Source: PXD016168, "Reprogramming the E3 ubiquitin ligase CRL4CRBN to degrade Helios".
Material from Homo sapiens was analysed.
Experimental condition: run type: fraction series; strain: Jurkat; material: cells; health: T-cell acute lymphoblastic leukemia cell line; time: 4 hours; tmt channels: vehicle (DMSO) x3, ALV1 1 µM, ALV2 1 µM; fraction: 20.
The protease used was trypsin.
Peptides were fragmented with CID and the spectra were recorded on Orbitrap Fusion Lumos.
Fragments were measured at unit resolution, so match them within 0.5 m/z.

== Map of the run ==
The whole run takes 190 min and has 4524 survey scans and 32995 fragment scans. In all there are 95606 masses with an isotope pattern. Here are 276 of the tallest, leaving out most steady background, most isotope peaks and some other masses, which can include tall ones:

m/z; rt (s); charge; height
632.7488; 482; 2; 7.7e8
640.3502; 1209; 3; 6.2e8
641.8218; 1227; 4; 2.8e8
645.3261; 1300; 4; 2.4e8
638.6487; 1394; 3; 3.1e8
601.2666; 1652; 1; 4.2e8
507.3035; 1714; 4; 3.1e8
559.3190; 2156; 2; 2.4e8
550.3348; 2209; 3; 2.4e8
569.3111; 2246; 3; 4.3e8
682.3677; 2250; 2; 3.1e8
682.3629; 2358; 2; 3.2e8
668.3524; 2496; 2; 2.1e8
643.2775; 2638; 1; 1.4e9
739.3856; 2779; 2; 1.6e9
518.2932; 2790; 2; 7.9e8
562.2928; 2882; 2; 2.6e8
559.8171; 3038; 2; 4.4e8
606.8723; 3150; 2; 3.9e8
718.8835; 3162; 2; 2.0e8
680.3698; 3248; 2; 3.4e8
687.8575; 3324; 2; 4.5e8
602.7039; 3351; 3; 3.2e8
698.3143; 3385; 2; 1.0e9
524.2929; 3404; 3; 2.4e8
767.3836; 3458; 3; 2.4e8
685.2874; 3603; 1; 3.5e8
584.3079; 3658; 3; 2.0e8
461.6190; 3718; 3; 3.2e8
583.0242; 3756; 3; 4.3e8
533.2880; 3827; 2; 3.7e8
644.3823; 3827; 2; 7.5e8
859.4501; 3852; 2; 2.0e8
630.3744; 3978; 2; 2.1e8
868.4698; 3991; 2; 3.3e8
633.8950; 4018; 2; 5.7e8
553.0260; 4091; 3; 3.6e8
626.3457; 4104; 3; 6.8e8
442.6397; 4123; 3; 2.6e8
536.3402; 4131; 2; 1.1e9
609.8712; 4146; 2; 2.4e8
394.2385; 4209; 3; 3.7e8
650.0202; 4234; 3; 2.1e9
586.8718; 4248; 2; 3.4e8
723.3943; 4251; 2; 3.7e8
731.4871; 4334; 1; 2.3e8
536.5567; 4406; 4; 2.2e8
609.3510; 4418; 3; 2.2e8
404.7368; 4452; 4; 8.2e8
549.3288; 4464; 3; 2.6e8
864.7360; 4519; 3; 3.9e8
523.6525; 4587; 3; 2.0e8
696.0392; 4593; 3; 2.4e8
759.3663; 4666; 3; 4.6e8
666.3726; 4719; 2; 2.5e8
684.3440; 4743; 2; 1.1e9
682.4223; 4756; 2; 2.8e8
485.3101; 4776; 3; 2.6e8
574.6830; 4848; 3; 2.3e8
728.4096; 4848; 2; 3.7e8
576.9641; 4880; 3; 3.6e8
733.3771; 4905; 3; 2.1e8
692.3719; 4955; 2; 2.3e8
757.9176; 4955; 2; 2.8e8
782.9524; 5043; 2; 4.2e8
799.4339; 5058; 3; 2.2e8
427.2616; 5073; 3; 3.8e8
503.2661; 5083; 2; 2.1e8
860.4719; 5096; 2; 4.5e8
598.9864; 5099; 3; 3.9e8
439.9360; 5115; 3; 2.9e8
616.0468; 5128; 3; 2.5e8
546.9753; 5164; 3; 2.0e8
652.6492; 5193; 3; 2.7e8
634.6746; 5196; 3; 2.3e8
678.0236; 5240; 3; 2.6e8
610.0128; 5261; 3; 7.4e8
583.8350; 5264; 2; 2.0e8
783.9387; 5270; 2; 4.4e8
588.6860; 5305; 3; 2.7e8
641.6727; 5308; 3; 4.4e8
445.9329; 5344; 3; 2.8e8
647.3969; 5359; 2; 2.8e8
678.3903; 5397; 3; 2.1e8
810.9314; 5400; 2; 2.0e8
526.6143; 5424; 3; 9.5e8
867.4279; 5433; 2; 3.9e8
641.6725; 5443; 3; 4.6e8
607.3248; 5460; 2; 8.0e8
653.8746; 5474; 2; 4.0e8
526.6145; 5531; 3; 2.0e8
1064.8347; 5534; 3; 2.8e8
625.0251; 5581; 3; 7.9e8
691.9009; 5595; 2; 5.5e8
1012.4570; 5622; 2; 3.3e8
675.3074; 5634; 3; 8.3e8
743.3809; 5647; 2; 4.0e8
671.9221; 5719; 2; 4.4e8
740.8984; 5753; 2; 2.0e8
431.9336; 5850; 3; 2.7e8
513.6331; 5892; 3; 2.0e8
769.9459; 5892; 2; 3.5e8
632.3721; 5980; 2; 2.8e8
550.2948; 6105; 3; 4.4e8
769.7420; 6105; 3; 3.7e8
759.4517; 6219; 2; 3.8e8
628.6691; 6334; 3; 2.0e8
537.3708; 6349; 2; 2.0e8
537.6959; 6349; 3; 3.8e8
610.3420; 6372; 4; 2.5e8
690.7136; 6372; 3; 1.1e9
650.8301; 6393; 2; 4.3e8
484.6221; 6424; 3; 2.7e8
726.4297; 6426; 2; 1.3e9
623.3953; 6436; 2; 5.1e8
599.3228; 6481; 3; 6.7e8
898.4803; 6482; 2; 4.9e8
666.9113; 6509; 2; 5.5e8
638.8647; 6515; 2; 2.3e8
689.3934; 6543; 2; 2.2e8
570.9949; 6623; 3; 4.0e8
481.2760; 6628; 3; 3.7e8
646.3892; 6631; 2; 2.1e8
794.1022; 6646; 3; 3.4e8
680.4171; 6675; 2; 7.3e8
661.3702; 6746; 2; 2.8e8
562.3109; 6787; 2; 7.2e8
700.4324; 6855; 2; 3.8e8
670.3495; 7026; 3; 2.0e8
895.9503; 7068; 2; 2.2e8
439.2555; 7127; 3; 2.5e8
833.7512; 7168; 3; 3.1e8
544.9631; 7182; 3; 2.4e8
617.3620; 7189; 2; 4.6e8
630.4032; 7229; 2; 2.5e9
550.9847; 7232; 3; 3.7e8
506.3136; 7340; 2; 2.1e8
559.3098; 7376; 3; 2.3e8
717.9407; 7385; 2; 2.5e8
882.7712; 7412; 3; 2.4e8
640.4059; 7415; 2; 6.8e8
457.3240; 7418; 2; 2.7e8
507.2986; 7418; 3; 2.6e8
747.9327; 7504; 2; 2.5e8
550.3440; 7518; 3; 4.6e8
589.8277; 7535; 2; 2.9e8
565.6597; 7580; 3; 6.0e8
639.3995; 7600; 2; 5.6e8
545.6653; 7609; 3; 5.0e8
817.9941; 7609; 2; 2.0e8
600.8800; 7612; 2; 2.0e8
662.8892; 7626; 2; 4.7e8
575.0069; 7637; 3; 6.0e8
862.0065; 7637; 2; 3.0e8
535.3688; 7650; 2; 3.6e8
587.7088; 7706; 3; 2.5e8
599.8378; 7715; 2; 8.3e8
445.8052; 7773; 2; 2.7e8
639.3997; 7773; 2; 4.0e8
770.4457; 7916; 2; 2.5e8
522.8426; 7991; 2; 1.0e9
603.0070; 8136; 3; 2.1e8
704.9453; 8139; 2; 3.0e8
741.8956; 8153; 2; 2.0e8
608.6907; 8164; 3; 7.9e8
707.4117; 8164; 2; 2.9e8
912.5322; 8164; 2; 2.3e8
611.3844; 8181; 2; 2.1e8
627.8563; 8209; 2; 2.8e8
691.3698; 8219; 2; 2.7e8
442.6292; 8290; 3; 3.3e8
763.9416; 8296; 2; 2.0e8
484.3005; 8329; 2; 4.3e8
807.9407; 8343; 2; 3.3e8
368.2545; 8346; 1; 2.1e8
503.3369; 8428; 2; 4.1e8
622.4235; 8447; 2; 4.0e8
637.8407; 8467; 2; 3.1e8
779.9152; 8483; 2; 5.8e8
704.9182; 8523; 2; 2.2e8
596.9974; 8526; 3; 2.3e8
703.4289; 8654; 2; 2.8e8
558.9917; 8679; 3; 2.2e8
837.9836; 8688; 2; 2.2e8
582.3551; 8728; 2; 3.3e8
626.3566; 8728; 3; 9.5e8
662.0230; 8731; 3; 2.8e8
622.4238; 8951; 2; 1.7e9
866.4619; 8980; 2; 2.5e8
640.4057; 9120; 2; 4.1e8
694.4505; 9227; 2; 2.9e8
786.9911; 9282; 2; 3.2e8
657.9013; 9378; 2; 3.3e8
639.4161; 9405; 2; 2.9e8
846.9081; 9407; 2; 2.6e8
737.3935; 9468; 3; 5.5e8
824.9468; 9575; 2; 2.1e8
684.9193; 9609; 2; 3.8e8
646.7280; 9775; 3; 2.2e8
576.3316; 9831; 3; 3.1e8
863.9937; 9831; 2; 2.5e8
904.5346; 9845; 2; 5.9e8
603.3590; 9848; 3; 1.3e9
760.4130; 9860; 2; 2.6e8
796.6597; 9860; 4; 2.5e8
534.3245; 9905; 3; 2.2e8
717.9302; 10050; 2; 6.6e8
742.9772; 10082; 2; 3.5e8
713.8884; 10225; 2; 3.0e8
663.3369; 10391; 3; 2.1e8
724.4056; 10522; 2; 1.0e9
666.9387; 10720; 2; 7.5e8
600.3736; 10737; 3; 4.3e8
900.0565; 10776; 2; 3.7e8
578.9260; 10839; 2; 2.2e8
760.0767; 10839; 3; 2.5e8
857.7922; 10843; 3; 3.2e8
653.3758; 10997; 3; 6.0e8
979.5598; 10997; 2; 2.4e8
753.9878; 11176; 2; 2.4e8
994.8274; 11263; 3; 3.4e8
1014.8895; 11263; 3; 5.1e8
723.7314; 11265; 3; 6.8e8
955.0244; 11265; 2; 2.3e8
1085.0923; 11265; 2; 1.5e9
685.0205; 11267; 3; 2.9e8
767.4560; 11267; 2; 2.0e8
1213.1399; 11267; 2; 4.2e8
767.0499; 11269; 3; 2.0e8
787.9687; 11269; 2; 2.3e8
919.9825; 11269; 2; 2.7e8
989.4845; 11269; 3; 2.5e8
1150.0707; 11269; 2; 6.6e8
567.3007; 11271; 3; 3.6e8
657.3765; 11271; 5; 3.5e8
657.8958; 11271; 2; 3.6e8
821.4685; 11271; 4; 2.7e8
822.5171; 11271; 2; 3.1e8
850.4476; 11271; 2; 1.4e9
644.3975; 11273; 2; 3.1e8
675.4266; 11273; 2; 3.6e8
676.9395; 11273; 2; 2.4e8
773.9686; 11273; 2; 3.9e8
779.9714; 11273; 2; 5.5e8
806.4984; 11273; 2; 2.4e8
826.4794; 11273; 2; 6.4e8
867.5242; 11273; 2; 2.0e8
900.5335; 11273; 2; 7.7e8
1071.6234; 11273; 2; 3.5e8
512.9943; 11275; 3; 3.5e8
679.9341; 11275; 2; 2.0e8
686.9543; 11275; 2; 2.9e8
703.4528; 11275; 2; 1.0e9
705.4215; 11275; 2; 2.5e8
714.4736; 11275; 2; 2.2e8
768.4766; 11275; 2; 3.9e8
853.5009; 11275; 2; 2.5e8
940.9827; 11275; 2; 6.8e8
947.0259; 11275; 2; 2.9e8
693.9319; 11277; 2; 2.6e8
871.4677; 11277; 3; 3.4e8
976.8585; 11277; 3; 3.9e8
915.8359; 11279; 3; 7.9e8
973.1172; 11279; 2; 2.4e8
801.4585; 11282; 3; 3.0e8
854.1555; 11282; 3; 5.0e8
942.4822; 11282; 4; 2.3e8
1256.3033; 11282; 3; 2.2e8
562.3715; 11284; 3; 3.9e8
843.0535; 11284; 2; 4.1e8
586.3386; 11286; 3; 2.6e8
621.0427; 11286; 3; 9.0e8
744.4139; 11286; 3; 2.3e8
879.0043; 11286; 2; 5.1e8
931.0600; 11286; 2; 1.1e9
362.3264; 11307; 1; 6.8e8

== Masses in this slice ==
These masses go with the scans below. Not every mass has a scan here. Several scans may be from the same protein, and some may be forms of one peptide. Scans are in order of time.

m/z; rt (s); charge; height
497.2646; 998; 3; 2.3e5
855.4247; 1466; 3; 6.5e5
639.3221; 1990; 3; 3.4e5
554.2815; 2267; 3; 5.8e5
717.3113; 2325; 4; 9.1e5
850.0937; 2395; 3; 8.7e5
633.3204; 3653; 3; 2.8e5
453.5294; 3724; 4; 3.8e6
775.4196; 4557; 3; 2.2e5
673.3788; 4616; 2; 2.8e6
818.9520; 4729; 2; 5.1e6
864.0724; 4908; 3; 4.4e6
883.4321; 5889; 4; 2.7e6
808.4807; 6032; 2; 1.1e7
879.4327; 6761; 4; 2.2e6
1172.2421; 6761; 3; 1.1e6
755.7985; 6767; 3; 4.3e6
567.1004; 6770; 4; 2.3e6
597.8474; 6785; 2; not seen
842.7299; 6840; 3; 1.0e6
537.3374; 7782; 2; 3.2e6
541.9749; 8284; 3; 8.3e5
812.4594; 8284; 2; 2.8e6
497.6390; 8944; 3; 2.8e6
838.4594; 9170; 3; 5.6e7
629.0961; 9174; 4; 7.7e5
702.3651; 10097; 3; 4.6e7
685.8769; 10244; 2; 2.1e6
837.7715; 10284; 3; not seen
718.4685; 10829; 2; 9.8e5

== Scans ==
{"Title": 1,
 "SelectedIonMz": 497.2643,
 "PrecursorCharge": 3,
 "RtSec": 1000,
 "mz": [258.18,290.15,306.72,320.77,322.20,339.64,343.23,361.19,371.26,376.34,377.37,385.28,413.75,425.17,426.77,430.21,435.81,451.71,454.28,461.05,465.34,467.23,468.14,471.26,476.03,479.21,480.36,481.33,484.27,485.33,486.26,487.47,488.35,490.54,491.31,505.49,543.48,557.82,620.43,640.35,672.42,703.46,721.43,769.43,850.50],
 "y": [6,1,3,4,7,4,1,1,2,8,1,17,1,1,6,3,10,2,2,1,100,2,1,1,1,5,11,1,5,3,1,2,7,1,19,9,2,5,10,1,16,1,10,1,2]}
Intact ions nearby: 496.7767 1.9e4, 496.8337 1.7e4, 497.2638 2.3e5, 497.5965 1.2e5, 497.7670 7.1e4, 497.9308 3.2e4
Peptide call: [TMT6plex]-IHC[Carbamidomethyl]ETDEK[TMT6plex] (confidence 0.99)
Interpreted peaks:
320.77	b3(2+)
376.34	y1
377.37	y1 13C
385.28	b4(2+)
426.77	b5-H2O(2+)
435.81	b5(2+)
480.36	b2
481.33	b2 13C
484.27	b6-H2O(2+)
488.35	y2-NH3
491.31	precursor-H2O(3+)
505.49	y2
557.82	b7(2+)
620.43	y3
721.43	y4
769.43	b4
850.50	y5

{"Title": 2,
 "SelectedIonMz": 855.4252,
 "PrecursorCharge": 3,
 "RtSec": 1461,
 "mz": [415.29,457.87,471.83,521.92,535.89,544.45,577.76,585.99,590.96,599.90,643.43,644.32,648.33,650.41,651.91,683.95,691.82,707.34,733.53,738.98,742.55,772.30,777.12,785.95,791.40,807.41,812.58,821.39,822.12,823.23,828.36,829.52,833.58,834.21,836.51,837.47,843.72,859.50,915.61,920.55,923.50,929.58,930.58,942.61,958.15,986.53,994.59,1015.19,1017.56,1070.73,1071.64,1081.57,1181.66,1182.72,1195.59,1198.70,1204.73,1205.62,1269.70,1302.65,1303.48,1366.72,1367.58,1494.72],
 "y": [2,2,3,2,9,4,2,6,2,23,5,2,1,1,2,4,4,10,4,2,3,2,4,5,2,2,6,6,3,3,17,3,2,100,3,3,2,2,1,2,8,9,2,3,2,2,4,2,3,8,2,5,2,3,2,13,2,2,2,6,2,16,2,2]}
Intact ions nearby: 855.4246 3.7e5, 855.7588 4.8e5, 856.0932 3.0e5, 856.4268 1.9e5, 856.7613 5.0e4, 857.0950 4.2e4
Peptide call: [TMT6plex]-REEGQLQQPSTSASEGGGLM[Oxidation]TR (confidence 0.99)
Interpreted peaks:
471.83	b6(2+)
535.89	b7(2+)
599.90	b8(2+)
650.41	y6
683.95	y14(2+)
707.34	y7
733.53	b11-H2O(2+)
738.98	y15-H2O(2+)
742.55	b11(2+)
785.95	b12(2+)
829.52	b5
836.51	y8
859.50	y17-H2O(2+)
923.50	y9
929.58	b15(2+)
942.61	b6
958.15	b16(2+)
994.59	y10
1070.73	b7
1081.57	y11
1182.72	y12
1198.70	b8
1269.70	y13
1366.72	y14
1367.58	y14 13C
1494.72	y15

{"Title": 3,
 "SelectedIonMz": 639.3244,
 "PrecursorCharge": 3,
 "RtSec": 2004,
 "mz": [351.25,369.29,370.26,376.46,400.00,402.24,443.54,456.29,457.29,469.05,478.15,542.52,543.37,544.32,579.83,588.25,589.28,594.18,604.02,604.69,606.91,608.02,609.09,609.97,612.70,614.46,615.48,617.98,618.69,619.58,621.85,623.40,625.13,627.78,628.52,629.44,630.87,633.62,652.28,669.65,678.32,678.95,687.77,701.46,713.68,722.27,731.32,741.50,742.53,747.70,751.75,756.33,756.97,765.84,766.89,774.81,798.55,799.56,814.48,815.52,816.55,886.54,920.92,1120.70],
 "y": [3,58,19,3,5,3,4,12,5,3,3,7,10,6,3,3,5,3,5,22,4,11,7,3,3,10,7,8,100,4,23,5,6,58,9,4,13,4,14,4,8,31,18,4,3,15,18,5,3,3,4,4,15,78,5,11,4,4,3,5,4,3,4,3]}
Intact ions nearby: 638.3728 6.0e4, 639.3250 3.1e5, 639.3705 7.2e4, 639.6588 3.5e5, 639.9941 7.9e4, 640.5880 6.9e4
Peptide call: [TMT6plex]-ATPELGSSENSASSPPR (confidence 0.90)
Interpreted peaks:
369.29	y3
370.26	y3 13C
402.24	b2
456.29	y4
457.29	y4 13C
543.37	y5
614.46	y6
628.52	b4
629.44	b4 13C
652.28	b11(2+)
678.32	b12-H2O(2+)
687.77	b12(2+)
701.46	y7
731.32	b13(2+)
741.50	b5
774.81	b14(2+)
798.55	b6
815.52	y8

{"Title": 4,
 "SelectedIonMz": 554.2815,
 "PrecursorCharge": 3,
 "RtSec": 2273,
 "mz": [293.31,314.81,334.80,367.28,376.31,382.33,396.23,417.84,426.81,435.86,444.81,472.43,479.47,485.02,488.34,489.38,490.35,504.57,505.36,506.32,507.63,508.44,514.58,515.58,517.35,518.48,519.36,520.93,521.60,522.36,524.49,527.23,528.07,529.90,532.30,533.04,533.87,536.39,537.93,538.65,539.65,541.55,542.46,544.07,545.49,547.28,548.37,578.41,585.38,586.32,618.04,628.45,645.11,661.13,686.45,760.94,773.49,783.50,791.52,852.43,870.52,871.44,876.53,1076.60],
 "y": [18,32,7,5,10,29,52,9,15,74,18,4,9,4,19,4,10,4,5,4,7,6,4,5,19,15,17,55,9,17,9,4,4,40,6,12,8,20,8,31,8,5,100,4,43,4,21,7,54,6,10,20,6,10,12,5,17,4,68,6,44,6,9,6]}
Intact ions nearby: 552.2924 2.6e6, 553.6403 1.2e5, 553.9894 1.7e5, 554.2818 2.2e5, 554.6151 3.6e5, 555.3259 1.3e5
Peptide call: [TMT6plex]-HFNYPSTPPSER (confidence 0.99)
Interpreted peaks:
293.31	y5(2+)
314.81	b3(2+)
334.80	y6-H2O(2+)
367.28	b1
396.23	b4(2+)
426.81	y8-H2O(2+)
435.86	y8(2+)
444.81	b5(2+)
479.47	b6-H2O(2+)
488.34	y4
489.38	y4 13C
517.35	y9(2+)
529.90	b7-H2O(2+)
538.65	b7(2+)
548.37	precursor-H2O(3+)
578.41	b8-H2O(2+)
585.38	y5
586.32	y5 13C
628.45	b3
686.45	y6
773.49	y7
791.52	b4
870.52	y8
1076.60	b7

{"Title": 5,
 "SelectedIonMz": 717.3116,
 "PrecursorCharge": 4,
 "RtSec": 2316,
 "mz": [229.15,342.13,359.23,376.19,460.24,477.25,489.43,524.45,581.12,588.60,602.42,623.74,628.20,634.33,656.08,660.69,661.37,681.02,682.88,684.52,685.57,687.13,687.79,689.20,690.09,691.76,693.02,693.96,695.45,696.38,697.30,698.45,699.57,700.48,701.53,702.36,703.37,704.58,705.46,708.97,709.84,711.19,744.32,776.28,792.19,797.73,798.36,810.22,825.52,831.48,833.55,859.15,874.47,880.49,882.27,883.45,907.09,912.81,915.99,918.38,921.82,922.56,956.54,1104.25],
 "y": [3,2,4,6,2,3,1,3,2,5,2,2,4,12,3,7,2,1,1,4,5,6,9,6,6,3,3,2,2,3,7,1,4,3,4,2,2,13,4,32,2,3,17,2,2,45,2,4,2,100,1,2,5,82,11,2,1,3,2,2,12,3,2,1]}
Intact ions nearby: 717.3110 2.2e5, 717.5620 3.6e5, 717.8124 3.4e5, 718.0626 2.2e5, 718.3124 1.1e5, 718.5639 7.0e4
Peptide call: NNFTC[Carbamidomethyl]VAC[Carbamidomethyl]HPTEDC[Carbamidomethyl]IASGHM[Oxidation]DGK[TMT6plex] (confidence 0.99)
Interpreted peaks:
229.15	b2
460.24	b4-NH3
477.25	b4
524.45	y8(2+)
634.33	y15(3+)
687.79	y16(3+)
695.45	y4
744.32	y18(3+)
797.73	y19(3+)
831.48	y20(3+) or b22(3+)
880.49	y21(3+)
882.27	y14(2+)

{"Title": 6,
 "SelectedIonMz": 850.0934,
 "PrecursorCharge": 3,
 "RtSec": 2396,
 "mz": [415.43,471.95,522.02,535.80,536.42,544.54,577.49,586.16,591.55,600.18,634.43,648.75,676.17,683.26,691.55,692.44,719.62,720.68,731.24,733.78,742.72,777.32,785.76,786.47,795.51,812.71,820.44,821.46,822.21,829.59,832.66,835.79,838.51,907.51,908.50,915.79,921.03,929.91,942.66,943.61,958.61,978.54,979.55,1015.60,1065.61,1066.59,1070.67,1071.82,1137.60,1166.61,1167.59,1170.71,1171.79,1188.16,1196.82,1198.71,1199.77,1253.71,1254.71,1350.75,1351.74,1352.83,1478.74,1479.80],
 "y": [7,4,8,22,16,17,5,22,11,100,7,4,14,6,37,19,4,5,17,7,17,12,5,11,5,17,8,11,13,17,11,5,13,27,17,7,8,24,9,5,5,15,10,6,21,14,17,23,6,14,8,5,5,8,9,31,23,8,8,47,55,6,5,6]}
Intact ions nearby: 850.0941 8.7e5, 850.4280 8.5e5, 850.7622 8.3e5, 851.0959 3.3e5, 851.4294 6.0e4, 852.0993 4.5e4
Against scan 2, this peptide measures about 16.00 Da lighter. Recurring here: scan 2's b6, b6(2+), b7, b7(2+), b8, b8(2+), b11(2+) and b15(2+). Moved by the same mass: that scan's y6 to 634.43, y7 to 691.55, y8 to 820.44, y9 to 907.51, y10 to 978.54.
Peptide call: [TMT6plex]-REEGQLQQPSTSASEGGGLMTR (confidence 0.99)
Interpreted peaks:
415.43	b5(2+)
471.95	b6(2+)
535.80	b7(2+)
577.49	y5
600.18	b8(2+)
634.43	y6
676.17	y14(2+)
691.55	y7
692.44	y7 13C
742.72	b11(2+)
812.71	b13-H2O(2+)
820.44	y8
821.46	b13(2+)
829.59	b5
907.51	y9
908.50	y9 13C
929.91	b15(2+)
942.66	b6
943.61	b6 13C
978.54	y10
979.55	y10 13C
1065.61	y11
1066.59	y11 13C
1070.67	b7
1071.82	b19(2+)
1166.61	y12
1167.59	y12 13C
1170.71	a8
1198.71	b8
1199.77	b8 13C
1253.71	y13
1350.75	y14
1478.74	y15
1479.80	y15 13C

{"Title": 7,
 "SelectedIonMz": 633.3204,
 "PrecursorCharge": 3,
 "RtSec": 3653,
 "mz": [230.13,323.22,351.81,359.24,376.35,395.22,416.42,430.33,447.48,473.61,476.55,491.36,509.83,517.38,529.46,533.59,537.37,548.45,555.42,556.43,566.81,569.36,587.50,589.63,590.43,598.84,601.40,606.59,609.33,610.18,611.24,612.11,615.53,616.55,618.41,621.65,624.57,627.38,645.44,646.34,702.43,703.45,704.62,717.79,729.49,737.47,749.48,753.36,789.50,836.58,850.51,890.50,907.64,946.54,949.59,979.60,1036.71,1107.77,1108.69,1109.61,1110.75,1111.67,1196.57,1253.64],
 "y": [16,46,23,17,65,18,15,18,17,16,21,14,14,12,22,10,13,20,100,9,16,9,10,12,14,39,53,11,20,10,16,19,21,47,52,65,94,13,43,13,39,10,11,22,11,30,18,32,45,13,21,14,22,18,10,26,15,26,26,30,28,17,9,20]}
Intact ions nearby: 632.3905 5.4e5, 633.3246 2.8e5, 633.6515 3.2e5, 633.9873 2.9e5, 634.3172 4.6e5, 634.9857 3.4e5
Peptide call: [TMT6plex]-STNNWNYSGPGDK[TMT6plex] (confidence 0.99)
Interpreted peaks:
323.22	y4(2+)
351.81	y5(2+)
376.35	y1
395.22	y6(2+)
491.36	y2
548.45	y3
555.42	b7(2+)
598.84	b8(2+)
645.44	y4
702.43	y5
703.45	y5 13C
704.62	b11(2+)
789.50	y6
946.54	b6
1109.61	b7
1196.57	b8
1253.64	b9

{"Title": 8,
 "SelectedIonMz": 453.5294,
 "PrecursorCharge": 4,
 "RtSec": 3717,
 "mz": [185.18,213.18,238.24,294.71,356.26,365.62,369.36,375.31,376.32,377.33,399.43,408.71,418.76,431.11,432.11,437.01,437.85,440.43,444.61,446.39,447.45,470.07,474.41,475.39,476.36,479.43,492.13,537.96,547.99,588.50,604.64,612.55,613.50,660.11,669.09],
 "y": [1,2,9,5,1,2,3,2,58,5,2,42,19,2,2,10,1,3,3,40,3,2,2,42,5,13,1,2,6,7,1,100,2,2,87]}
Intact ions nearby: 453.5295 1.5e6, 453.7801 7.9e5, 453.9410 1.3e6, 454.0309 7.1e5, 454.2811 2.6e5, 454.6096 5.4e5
Peptide call: [TMT6plex]-TIHRPPYEIVK[TMT6plex] (confidence 0.99)
Interpreted peaks:
238.24	y2(2+)
369.36	b4(2+)
376.32	y1
377.33	y1 13C
408.71	b8(3+) or b5-H2O(2+)
446.39	b9(3+)
475.39	y2
476.36	y2 13C
479.43	b10(3+)
547.99	b7(2+)
588.50	y3
612.55	b8(2+)
660.11	b9-H2O(2+)
669.09	b9(2+)

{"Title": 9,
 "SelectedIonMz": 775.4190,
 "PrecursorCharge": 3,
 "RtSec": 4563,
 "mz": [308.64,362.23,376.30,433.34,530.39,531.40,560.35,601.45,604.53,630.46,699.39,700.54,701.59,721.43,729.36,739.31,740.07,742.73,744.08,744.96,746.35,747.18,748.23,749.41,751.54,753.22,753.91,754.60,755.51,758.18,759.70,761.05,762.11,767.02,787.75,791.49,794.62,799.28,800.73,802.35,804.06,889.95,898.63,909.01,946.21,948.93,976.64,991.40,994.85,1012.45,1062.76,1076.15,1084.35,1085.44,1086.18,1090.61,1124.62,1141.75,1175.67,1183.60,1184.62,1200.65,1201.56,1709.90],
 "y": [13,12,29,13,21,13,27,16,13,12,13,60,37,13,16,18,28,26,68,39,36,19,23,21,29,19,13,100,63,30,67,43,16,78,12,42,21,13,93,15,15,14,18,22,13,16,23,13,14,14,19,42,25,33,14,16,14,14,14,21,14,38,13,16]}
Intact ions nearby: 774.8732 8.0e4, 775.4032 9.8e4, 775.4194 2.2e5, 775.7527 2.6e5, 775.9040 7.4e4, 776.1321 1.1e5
Peptide call: [TMT6plex]-AQTPPISSLPTSPSDEVGRR (confidence 0.90)
Interpreted peaks:
308.64	y5(2+)
530.39	b3
700.54	y13(2+)
744.08	y14(2+)
753.91	b13(2+)
800.73	y15(2+)
948.93	y18(2+)
1012.45	y19(2+)
1124.62	b9
1183.60	y11-NH3
1184.62	y11-NH3 13C
1200.65	y11
1201.56	y11 13C

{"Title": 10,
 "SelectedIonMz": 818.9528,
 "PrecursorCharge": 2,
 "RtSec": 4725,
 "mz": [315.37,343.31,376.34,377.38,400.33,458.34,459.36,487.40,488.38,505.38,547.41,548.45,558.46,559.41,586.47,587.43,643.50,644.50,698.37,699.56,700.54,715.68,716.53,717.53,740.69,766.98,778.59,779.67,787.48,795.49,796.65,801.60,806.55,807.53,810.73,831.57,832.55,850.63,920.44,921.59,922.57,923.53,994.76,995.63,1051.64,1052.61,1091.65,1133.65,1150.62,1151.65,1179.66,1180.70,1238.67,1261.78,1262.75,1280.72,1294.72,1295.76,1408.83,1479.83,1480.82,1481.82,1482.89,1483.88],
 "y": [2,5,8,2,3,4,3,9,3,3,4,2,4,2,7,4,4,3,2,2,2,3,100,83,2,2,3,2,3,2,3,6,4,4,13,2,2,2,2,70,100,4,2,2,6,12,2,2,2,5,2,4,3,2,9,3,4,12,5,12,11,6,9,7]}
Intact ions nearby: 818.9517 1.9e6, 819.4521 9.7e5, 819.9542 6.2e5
Peptide call: [TMT6plex]-LGSVGYDPNEK[TMT6plex] (confidence 0.99)
Interpreted peaks:
315.37	a1
343.31	b1
376.34	y1
377.38	y1 13C
400.33	b2
487.40	b3
505.38	y2
558.46	a4
586.47	b4
643.50	b5
699.56	y4-NH3
716.53	y4
778.59	a6
806.55	b6
810.73	precursor-NH3(2+)
831.57	y5
921.59	b7
1051.64	y7
1133.65	y8-NH3
1150.62	y8
1261.78	b10
1294.72	y10

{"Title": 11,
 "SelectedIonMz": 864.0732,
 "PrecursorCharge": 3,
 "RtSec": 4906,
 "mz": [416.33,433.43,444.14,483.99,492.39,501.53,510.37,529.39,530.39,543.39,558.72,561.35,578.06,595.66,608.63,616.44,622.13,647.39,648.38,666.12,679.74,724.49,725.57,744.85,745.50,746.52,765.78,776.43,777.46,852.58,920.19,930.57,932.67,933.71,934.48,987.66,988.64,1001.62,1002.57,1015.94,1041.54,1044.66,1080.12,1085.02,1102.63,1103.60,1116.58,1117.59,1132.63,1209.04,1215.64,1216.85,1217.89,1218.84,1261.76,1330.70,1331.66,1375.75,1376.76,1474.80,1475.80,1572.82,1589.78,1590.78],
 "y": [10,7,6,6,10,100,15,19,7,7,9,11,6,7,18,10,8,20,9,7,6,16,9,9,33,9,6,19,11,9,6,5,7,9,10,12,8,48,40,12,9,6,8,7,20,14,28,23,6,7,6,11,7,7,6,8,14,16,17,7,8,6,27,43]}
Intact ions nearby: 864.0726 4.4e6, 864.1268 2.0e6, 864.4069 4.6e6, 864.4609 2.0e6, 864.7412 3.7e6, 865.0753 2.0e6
Peptide call: [TMT6plex]-WISENQDSADVDPQEHSFTR (confidence 0.99)
Interpreted peaks:
416.33	b1
492.39	y4-H2O
501.53	y8(2+) or a2
510.37	y4
529.39	b2
530.39	b2 13C
578.06	y15(3+)
608.63	y10(2+)
616.44	b3
647.39	y5
648.38	y5 13C
666.12	y11(2+)
744.85	y13(2+)
745.50	b4
746.52	b4 13C
776.43	y6
777.46	y6 13C
987.66	b6
988.64	b6 13C
1001.62	y8
1102.63	b7
1103.60	b7 13C
1116.58	y9
1117.59	y9 13C
1215.64	y10
1330.70	y11
1375.75	b10
1376.76	b10 13C
1474.80	b11
1475.80	b11 13C
1572.82	b12-NH3
1589.78	b12

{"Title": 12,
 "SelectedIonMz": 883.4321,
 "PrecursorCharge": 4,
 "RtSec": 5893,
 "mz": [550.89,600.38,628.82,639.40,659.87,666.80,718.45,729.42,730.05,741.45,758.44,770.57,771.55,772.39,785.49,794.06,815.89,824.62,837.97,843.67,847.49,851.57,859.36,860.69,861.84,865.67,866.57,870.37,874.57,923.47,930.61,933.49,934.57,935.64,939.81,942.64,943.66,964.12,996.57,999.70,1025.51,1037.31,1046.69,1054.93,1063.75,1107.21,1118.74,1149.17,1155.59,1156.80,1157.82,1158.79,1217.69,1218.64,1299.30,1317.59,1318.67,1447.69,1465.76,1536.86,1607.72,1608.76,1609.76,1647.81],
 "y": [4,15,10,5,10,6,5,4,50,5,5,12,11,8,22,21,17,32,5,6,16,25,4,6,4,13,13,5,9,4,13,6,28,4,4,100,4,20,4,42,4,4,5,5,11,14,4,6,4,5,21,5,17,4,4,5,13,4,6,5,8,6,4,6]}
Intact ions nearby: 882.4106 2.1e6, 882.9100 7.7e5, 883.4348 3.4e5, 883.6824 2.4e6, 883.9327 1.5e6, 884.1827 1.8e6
Peptide call: [TMT6plex]-GSTGWESPSVTSQNPTVQPGGEHM[Oxidation]NSWAK[TMT6plex] (confidence 0.90)
Interpreted peaks:
628.82	y15(3+)
659.87	b11(2+)
718.45	b5
730.05	y11(2+)
794.06	y12(2+)
824.62	b14(2+)
843.67	y13(2+)
847.49	b6
923.47	b16(2+)
934.57	b7
935.64	b7 13C
942.64	y15(2+)
964.12	b17-H2O(2+)
999.70	y16(2+)
1037.31	b18(2+)
1063.75	y17(2+)
1107.21	y18(2+)
1157.82	y19(2+)
1217.69	b10
1218.64	b10 13C
1299.30	y22(2+)
1318.67	b11
1647.81	b14

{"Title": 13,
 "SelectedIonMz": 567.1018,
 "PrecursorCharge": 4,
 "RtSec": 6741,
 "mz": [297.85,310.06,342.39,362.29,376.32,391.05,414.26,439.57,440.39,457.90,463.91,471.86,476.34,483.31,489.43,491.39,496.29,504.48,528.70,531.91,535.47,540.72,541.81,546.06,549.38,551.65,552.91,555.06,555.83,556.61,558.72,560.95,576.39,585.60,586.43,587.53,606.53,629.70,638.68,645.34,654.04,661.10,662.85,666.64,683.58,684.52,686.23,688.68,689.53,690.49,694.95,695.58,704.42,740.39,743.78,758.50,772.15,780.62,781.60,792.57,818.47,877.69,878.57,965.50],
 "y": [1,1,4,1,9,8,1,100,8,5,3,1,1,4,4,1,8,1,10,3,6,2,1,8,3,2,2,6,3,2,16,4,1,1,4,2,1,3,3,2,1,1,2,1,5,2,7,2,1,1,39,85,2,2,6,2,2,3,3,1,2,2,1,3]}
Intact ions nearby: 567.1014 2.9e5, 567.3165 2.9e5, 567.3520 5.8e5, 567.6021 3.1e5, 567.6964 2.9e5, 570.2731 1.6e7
Peptide call: [TMT6plex]-TK[TMT6plex]N[Deamidated]GIAGSSLPPPPIK[TMT6plex] (confidence 0.85)
Interpreted peaks:
376.32	y1
439.57	y6(2+)
489.43	y2
586.43	y3
587.53	y3 13C
683.58	y4
684.52	y4 13C
694.95	b10(2+)

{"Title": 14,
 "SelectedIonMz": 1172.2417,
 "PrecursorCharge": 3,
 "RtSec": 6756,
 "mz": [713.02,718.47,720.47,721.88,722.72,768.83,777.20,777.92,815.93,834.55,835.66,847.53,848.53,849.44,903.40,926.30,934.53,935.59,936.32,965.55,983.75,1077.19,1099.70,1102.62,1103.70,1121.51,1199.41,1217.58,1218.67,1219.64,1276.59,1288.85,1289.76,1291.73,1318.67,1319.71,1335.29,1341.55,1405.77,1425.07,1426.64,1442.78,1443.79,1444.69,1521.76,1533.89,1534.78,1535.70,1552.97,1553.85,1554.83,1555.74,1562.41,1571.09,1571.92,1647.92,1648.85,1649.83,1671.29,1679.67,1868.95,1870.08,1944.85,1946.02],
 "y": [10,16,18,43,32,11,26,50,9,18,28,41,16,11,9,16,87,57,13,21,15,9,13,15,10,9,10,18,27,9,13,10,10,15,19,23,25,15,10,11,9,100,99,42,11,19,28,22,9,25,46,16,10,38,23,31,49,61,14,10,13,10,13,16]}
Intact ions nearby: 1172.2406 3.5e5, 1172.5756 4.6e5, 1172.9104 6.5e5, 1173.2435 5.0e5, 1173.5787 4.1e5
Against scan 12, the neutral mass is about 16.00 Da lighter. The peaks in common include that scan's b5, b6, b10, b11 and b14. Shifted by that mass, divided by the ion's charge: scan 12's y11(2+) to 721.88, y13(2+) to 835.66.
Peptide call: [TMT6plex]-GSTGWESPSVTSQNPTVQPGGEHMNSWAK[TMT6plex] (confidence 0.99)
Interpreted peaks:
718.47	b5
720.47	y4
721.88	y11(2+)
834.55	y5
835.66	y13(2+)
847.53	b6
848.53	b6 13C
934.53	b7 or y15(2+)
965.55	y6
1102.62	y7
1103.70	y7 13C
1199.41	y20(2+)
1217.58	b10
1288.85	y9
1289.76	y9 13C
1318.67	b11
1341.55	b24(2+)
1405.77	b12
1442.78	y11
1443.79	y11 13C
1533.89	b13
1534.78	b27(2+)
1553.85	y12-NH3
1647.92	b14

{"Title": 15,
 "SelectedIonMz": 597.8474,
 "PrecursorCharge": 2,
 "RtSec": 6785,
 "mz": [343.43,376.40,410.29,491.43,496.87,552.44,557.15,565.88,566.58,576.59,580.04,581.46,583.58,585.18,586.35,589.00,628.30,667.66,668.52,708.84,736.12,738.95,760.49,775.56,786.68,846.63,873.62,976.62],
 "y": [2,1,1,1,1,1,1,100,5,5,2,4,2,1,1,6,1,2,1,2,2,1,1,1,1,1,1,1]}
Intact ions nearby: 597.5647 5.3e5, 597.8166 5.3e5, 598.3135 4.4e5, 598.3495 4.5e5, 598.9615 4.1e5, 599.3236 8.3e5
Peptide call: [TMT6plex]-AALQFLM[Oxidation]R (confidence 0.35)
Interpreted peaks:
589.00	precursor-H2O(2+)

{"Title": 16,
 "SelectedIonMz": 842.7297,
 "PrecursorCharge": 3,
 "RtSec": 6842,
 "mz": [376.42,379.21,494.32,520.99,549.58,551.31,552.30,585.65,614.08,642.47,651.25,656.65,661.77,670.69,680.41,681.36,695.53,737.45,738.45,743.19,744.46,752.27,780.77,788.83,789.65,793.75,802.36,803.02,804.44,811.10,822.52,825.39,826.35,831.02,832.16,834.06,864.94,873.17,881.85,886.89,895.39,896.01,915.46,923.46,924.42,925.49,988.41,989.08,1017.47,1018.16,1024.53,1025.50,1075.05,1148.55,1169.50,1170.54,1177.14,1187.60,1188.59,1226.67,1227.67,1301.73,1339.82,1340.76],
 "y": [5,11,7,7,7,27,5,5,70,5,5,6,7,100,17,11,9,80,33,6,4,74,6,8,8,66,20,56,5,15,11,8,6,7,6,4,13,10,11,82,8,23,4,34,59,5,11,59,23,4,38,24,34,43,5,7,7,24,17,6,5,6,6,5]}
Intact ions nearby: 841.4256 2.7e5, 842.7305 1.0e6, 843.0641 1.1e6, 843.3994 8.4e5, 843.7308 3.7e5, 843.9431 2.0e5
Peptide call: [TMT6plex]-HSAAVTEDGELYTWGEGDFGR (confidence 0.99)
Interpreted peaks:
379.21	y3
494.32	y4
520.99	b8(2+)
551.31	y5
552.30	y5 13C
614.08	b10(2+)
670.69	b11(2+)
680.41	y6
695.53	b5
737.45	y7
738.45	y7 13C
752.27	b12(2+)
793.75	b13-H2O(2+)
802.36	b13(2+)
923.46	y8
924.42	b15(2+)
988.41	b16(2+)
1017.47	b17(2+)
1024.53	y9
1025.50	y9 13C
1170.54	y10-NH3
1187.60	y10
1188.59	y10 13C
1226.67	b10
1227.67	b10 13C
1339.82	b11
1340.76	b11 13C

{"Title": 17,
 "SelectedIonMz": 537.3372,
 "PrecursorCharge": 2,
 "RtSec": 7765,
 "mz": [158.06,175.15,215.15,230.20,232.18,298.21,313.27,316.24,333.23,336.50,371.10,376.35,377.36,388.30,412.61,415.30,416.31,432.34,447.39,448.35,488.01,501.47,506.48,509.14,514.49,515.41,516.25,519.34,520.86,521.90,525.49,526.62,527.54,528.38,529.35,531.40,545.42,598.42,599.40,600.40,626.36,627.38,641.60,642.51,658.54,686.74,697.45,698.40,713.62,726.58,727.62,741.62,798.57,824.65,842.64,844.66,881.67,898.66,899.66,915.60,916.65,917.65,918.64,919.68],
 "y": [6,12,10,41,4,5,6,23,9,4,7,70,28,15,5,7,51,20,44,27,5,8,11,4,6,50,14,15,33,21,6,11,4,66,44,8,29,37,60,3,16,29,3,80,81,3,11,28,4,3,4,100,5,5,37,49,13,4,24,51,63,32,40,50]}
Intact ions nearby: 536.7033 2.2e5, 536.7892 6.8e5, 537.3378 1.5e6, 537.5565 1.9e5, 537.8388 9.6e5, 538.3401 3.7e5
Peptide call: [TMT6plex]-WLLVTGR (confidence 0.99)
Interpreted peaks:
175.15	y1
215.15	y2-NH3
232.18	y2
316.24	y3-NH3
333.23	y3
388.30	a1
415.30	y4-NH3
416.31	b1
432.34	y4
501.47	a2
528.38	precursor-H2O(2+)
545.42	y5
642.51	b3
658.54	y6
713.62	a4
741.62	b4
824.65	b5-H2O
842.64	b5
881.67	b6-H2O
899.66	b6

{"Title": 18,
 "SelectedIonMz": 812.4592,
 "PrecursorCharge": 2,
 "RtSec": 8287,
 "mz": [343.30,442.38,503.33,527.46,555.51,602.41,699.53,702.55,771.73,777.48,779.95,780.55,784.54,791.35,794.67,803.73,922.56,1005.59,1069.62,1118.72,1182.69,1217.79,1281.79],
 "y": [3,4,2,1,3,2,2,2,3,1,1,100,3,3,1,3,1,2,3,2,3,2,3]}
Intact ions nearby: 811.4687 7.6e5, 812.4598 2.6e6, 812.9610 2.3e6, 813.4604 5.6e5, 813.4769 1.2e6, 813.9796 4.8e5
Peptide call: [TMT6plex]-LVIFTNQM[Oxidation]SIGR (confidence 0.90)
Interpreted peaks:
343.30	b1
442.38	b2
527.46	a3
555.51	b3
702.55	b4
922.56	y8
1069.62	y9
1182.69	y10
1281.79	y11

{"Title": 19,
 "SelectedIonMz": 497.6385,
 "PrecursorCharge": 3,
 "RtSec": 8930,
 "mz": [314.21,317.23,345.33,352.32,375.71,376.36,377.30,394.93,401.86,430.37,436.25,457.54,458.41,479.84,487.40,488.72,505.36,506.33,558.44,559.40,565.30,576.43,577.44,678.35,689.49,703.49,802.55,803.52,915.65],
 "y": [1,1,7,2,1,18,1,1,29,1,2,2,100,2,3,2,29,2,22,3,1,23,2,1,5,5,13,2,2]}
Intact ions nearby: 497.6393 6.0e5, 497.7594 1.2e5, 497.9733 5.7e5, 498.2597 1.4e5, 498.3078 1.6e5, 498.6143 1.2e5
Peptide call: [TMT6plex]-SAAMLVLAEK[TMT6plex] (confidence 0.99)
Interpreted peaks:
345.33	y4(2+)
352.32	b5(2+)
376.36	y1
377.30	y1 13C
401.86	b6(2+)
458.41	b7(2+)
487.40	y2-H2O
505.36	y2
506.33	y2 13C
558.44	b9(2+) or y3-H2O
576.43	y3
577.44	y3 13C
689.49	y4
703.49	b5
802.55	b6
803.52	b6 13C
915.65	b7

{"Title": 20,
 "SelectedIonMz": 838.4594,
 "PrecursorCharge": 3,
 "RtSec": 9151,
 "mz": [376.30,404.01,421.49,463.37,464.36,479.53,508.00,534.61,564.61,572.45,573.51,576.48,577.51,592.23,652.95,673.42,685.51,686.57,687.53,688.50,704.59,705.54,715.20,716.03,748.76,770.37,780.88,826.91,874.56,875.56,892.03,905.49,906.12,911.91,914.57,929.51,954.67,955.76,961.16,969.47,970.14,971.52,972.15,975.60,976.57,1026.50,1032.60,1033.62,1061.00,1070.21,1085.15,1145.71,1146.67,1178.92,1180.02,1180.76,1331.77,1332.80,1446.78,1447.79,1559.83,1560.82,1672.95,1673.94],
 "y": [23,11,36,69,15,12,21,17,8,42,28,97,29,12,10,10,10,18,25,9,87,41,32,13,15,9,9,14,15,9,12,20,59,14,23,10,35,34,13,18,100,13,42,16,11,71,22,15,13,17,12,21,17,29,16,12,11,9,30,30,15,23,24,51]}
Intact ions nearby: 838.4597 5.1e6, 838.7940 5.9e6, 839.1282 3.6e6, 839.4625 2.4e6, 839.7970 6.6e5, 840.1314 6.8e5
Peptide call: [TMT6plex]-VQDTSNTGLGEDIIHQLSK[TMT6plex] (confidence 0.99)
Interpreted peaks:
376.30	y1
421.49	y5(2+)
463.37	y2
464.36	y2 13C
534.61	y7(2+)
564.61	b9-H2O(2+)
572.45	b3
576.48	y3
577.51	y3 13C
673.42	b4
686.57	y4-H2O or y17(3+)
687.53	y4-NH3
688.50	y4-NH3 13C
704.59	y4
705.54	y4 13C
715.20	b12-H2O(2+)
770.37	y12(2+)
874.56	b6
875.56	b6 13C
905.49	b15(2+)
954.67	y6
969.47	b16(2+)
971.52	y16(2+)
975.60	b7
976.57	b7 13C
1026.50	b17(2+)
1032.60	b8
1033.62	b8 13C
1145.71	b9
1146.67	b9 13C
1331.77	b11
1332.80	b11 13C
1446.78	b12
1447.79	b12 13C
1559.83	b13
1672.95	b14

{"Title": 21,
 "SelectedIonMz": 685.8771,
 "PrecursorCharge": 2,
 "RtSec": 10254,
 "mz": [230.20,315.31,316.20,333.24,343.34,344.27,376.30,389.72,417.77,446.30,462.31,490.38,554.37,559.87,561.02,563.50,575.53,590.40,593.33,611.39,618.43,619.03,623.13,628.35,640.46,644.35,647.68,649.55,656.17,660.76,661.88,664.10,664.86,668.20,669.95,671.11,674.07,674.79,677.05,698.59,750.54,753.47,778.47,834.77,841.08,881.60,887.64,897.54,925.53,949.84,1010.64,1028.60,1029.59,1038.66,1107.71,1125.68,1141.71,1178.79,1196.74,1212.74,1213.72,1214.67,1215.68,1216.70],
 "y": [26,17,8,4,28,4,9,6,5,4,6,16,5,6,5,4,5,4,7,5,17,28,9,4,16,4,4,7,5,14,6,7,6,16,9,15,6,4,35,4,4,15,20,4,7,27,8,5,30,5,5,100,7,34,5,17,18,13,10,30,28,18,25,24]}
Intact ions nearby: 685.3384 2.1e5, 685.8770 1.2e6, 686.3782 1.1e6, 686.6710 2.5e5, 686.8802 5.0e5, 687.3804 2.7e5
Peptide call: [TMT6plex]-IFQC[Carbamidomethyl]FLSAR (confidence 0.99)
Interpreted peaks:
315.31	a1
333.24	y3
343.34	b1
446.30	y4
462.31	a2
490.38	b2
575.53	y5-H2O
590.40	a3
593.33	y5
618.43	b3
677.05	precursor-H2O(2+)
750.54	a4
753.47	y6
778.47	b4
881.60	y7
897.54	a5
925.53	b5
1028.60	y8
1029.59	y8 13C
1038.66	b6
1107.71	b7-H2O
1125.68	b7
1178.79	b8-H2O
1196.74	b8

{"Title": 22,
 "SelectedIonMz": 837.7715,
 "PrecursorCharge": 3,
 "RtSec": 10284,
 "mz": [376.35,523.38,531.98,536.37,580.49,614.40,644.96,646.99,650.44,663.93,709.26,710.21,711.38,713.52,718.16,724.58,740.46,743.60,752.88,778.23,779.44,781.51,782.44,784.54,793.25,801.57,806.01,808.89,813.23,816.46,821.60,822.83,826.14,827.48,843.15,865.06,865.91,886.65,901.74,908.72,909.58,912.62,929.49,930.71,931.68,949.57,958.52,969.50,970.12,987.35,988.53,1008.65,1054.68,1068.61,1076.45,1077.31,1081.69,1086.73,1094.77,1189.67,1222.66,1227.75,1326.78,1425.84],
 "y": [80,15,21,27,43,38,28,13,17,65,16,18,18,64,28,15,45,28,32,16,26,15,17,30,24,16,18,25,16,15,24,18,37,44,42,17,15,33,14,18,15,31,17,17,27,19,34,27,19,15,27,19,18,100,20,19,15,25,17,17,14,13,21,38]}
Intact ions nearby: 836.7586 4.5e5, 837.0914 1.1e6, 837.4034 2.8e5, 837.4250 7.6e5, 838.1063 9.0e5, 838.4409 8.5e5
Peptide call: [TMT6plex]-QIEALQGEEVVQMSC[Carbamidomethyl]GFK[TMT6plex] (confidence 0.99)
Interpreted peaks:
376.35	y1
523.38	y2
580.49	y3
614.40	b9(2+)
663.93	b10(2+)
713.52	b11(2+)
740.46	y4
784.54	b5
827.48	y5
843.15	b13(2+)
886.65	b14(2+)
912.62	b6
958.52	y6
969.50	b7
1068.61	b17(2+)
1086.73	y7
1227.75	b9
1326.78	b10
1425.84	b11

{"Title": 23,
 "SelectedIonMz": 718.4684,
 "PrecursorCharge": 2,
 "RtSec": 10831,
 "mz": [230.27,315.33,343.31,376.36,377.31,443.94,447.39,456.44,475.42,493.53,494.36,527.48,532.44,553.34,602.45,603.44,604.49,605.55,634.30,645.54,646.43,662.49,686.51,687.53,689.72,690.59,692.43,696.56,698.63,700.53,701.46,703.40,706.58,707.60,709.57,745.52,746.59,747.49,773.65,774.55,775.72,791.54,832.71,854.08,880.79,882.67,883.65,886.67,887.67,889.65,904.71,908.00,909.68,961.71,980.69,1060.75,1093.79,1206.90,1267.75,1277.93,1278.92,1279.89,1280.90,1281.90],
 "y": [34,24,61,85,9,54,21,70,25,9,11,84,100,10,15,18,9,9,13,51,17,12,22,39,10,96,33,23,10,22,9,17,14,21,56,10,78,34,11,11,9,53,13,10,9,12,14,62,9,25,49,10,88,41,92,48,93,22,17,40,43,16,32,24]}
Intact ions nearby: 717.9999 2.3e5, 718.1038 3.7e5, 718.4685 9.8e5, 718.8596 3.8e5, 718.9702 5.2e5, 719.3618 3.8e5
Peptide call: [TMT6plex]-LLAYTLGVK[TMT6plex] (confidence 0.99)
Interpreted peaks:
315.33	a1
343.31	b1
376.36	y1
377.31	y1 13C
456.44	b2
475.42	y2
527.48	b3
532.44	y3
645.54	y4
646.43	y4 13C
662.49	a4
690.59	b4
709.57	precursor-H2O(2+)
746.59	y5
747.49	y5 13C
773.65	b5-H2O
791.54	b5
886.67	b6-H2O
887.67	b6-H2O 13C
904.71	b6
909.68	y6
961.71	b7
980.69	y7
1060.75	b8
1093.79	y8

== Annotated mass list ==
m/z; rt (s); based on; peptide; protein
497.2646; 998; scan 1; [TMT6plex]-IHC[Carbamidomethyl]ETDEK[TMT6plex]; DDX24
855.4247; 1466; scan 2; [TMT6plex]-REEGQLQQPSTSASEGGGLM[Oxidation]TR; HERC1
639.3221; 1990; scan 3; [TMT6plex]-ATPELGSSENSASSPPR; BRIP1
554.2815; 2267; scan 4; [TMT6plex]-HFNYPSTPPSER; BRIP1
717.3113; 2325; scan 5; NNFTC[Carbamidomethyl]VAC[Carbamidomethyl]HPTEDC[Carbamidomethyl]IASGHM[Oxidation]DGK[TMT6plex]; WDR75
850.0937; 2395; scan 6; [TMT6plex]-REEGQLQQPSTSASEGGGLMTR; HERC1
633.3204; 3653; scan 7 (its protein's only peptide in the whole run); [TMT6plex]-STNNWNYSGPGDK[TMT6plex]; ZNF106 (rests on one peptide)
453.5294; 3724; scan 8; [TMT6plex]-TIHRPPYEIVK[TMT6plex]; MTMR12
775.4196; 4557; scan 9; [TMT6plex]-AQTPPISSLPTSPSDEVGRR; HERC1
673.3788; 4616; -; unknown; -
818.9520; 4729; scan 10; [TMT6plex]-LGSVGYDPNEK[TMT6plex]; PCCA
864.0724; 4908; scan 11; [TMT6plex]-WISENQDSADVDPQEHSFTR; HERC1
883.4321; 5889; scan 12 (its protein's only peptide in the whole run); [TMT6plex]-GSTGWESPSVTSQNPTVQPGGEHM[Oxidation]NSWAK[TMT6plex]; TNRC6C (rests on one peptide)
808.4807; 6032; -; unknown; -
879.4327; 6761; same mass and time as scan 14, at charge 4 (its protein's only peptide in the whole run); [TMT6plex]-GSTGWESPSVTSQNPTVQPGGEHMNSWAK[TMT6plex]; TNRC6C (rests on one peptide)
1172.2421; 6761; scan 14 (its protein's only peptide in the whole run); [TMT6plex]-GSTGWESPSVTSQNPTVQPGGEHMNSWAK[TMT6plex]; TNRC6C (rests on one peptide)
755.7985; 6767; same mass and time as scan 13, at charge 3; [TMT6plex]-TK[TMT6plex]N[Deamidated]GIAGSSLPPPPIK[TMT6plex]; YTHDF2
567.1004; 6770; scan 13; [TMT6plex]-TK[TMT6plex]N[Deamidated]GIAGSSLPPPPIK[TMT6plex]; YTHDF2
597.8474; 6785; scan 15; [TMT6plex]-AALQFLM[Oxidation]R (only a guess); HERC1, if the peptide is right
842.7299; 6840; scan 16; [TMT6plex]-HSAAVTEDGELYTWGEGDFGR; HERC1
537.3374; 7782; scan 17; [TMT6plex]-WLLVTGR; CPSF1
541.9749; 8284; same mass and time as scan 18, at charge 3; [TMT6plex]-LVIFTNQM[Oxidation]SIGR; PNKP
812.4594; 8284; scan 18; [TMT6plex]-LVIFTNQM[Oxidation]SIGR; PNKP
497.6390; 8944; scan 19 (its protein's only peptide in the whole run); [TMT6plex]-SAAMLVLAEK[TMT6plex]; METTL17 (rests on one peptide)
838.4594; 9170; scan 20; [TMT6plex]-VQDTSNTGLGEDIIHQLSK[TMT6plex]; WDR75
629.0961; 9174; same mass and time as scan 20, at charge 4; [TMT6plex]-VQDTSNTGLGEDIIHQLSK[TMT6plex]; WDR75
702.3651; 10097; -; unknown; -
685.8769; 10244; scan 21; [TMT6plex]-IFQC[Carbamidomethyl]FLSAR; HERC1
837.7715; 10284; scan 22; [TMT6plex]-QIEALQGEEVVQMSC[Carbamidomethyl]GFK[TMT6plex]; HERC1
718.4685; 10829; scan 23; [TMT6plex]-LLAYTLGVK[TMT6plex]; EEF1A1 (or a close relative)

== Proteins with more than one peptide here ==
- Scans 2, 6, 9, 11, 16, 21 and 22: 6 peptides of Probable E3 ubiquitin-protein ligase HERC1 (HERC1, Q15751). These scans cover residues 522-542, 1326-1345, 1385-1393, 1467-1488, 2699-2718 and 4127-4144 of its 4861 residues. Scan 15 may belong here too.
- Scans 3 and 4: 2 peptides of Fanconi anemia group J protein (BRIP1, Q9BX63). These scans cover residues 107-118 and 1019-1035 of its 1249 residues.
- Scans 5 and 20: 2 peptides of WD repeat-containing protein 75 (WDR75, Q8IWA0). These scans cover residues 204-226 and 792-810 of its 830 residues.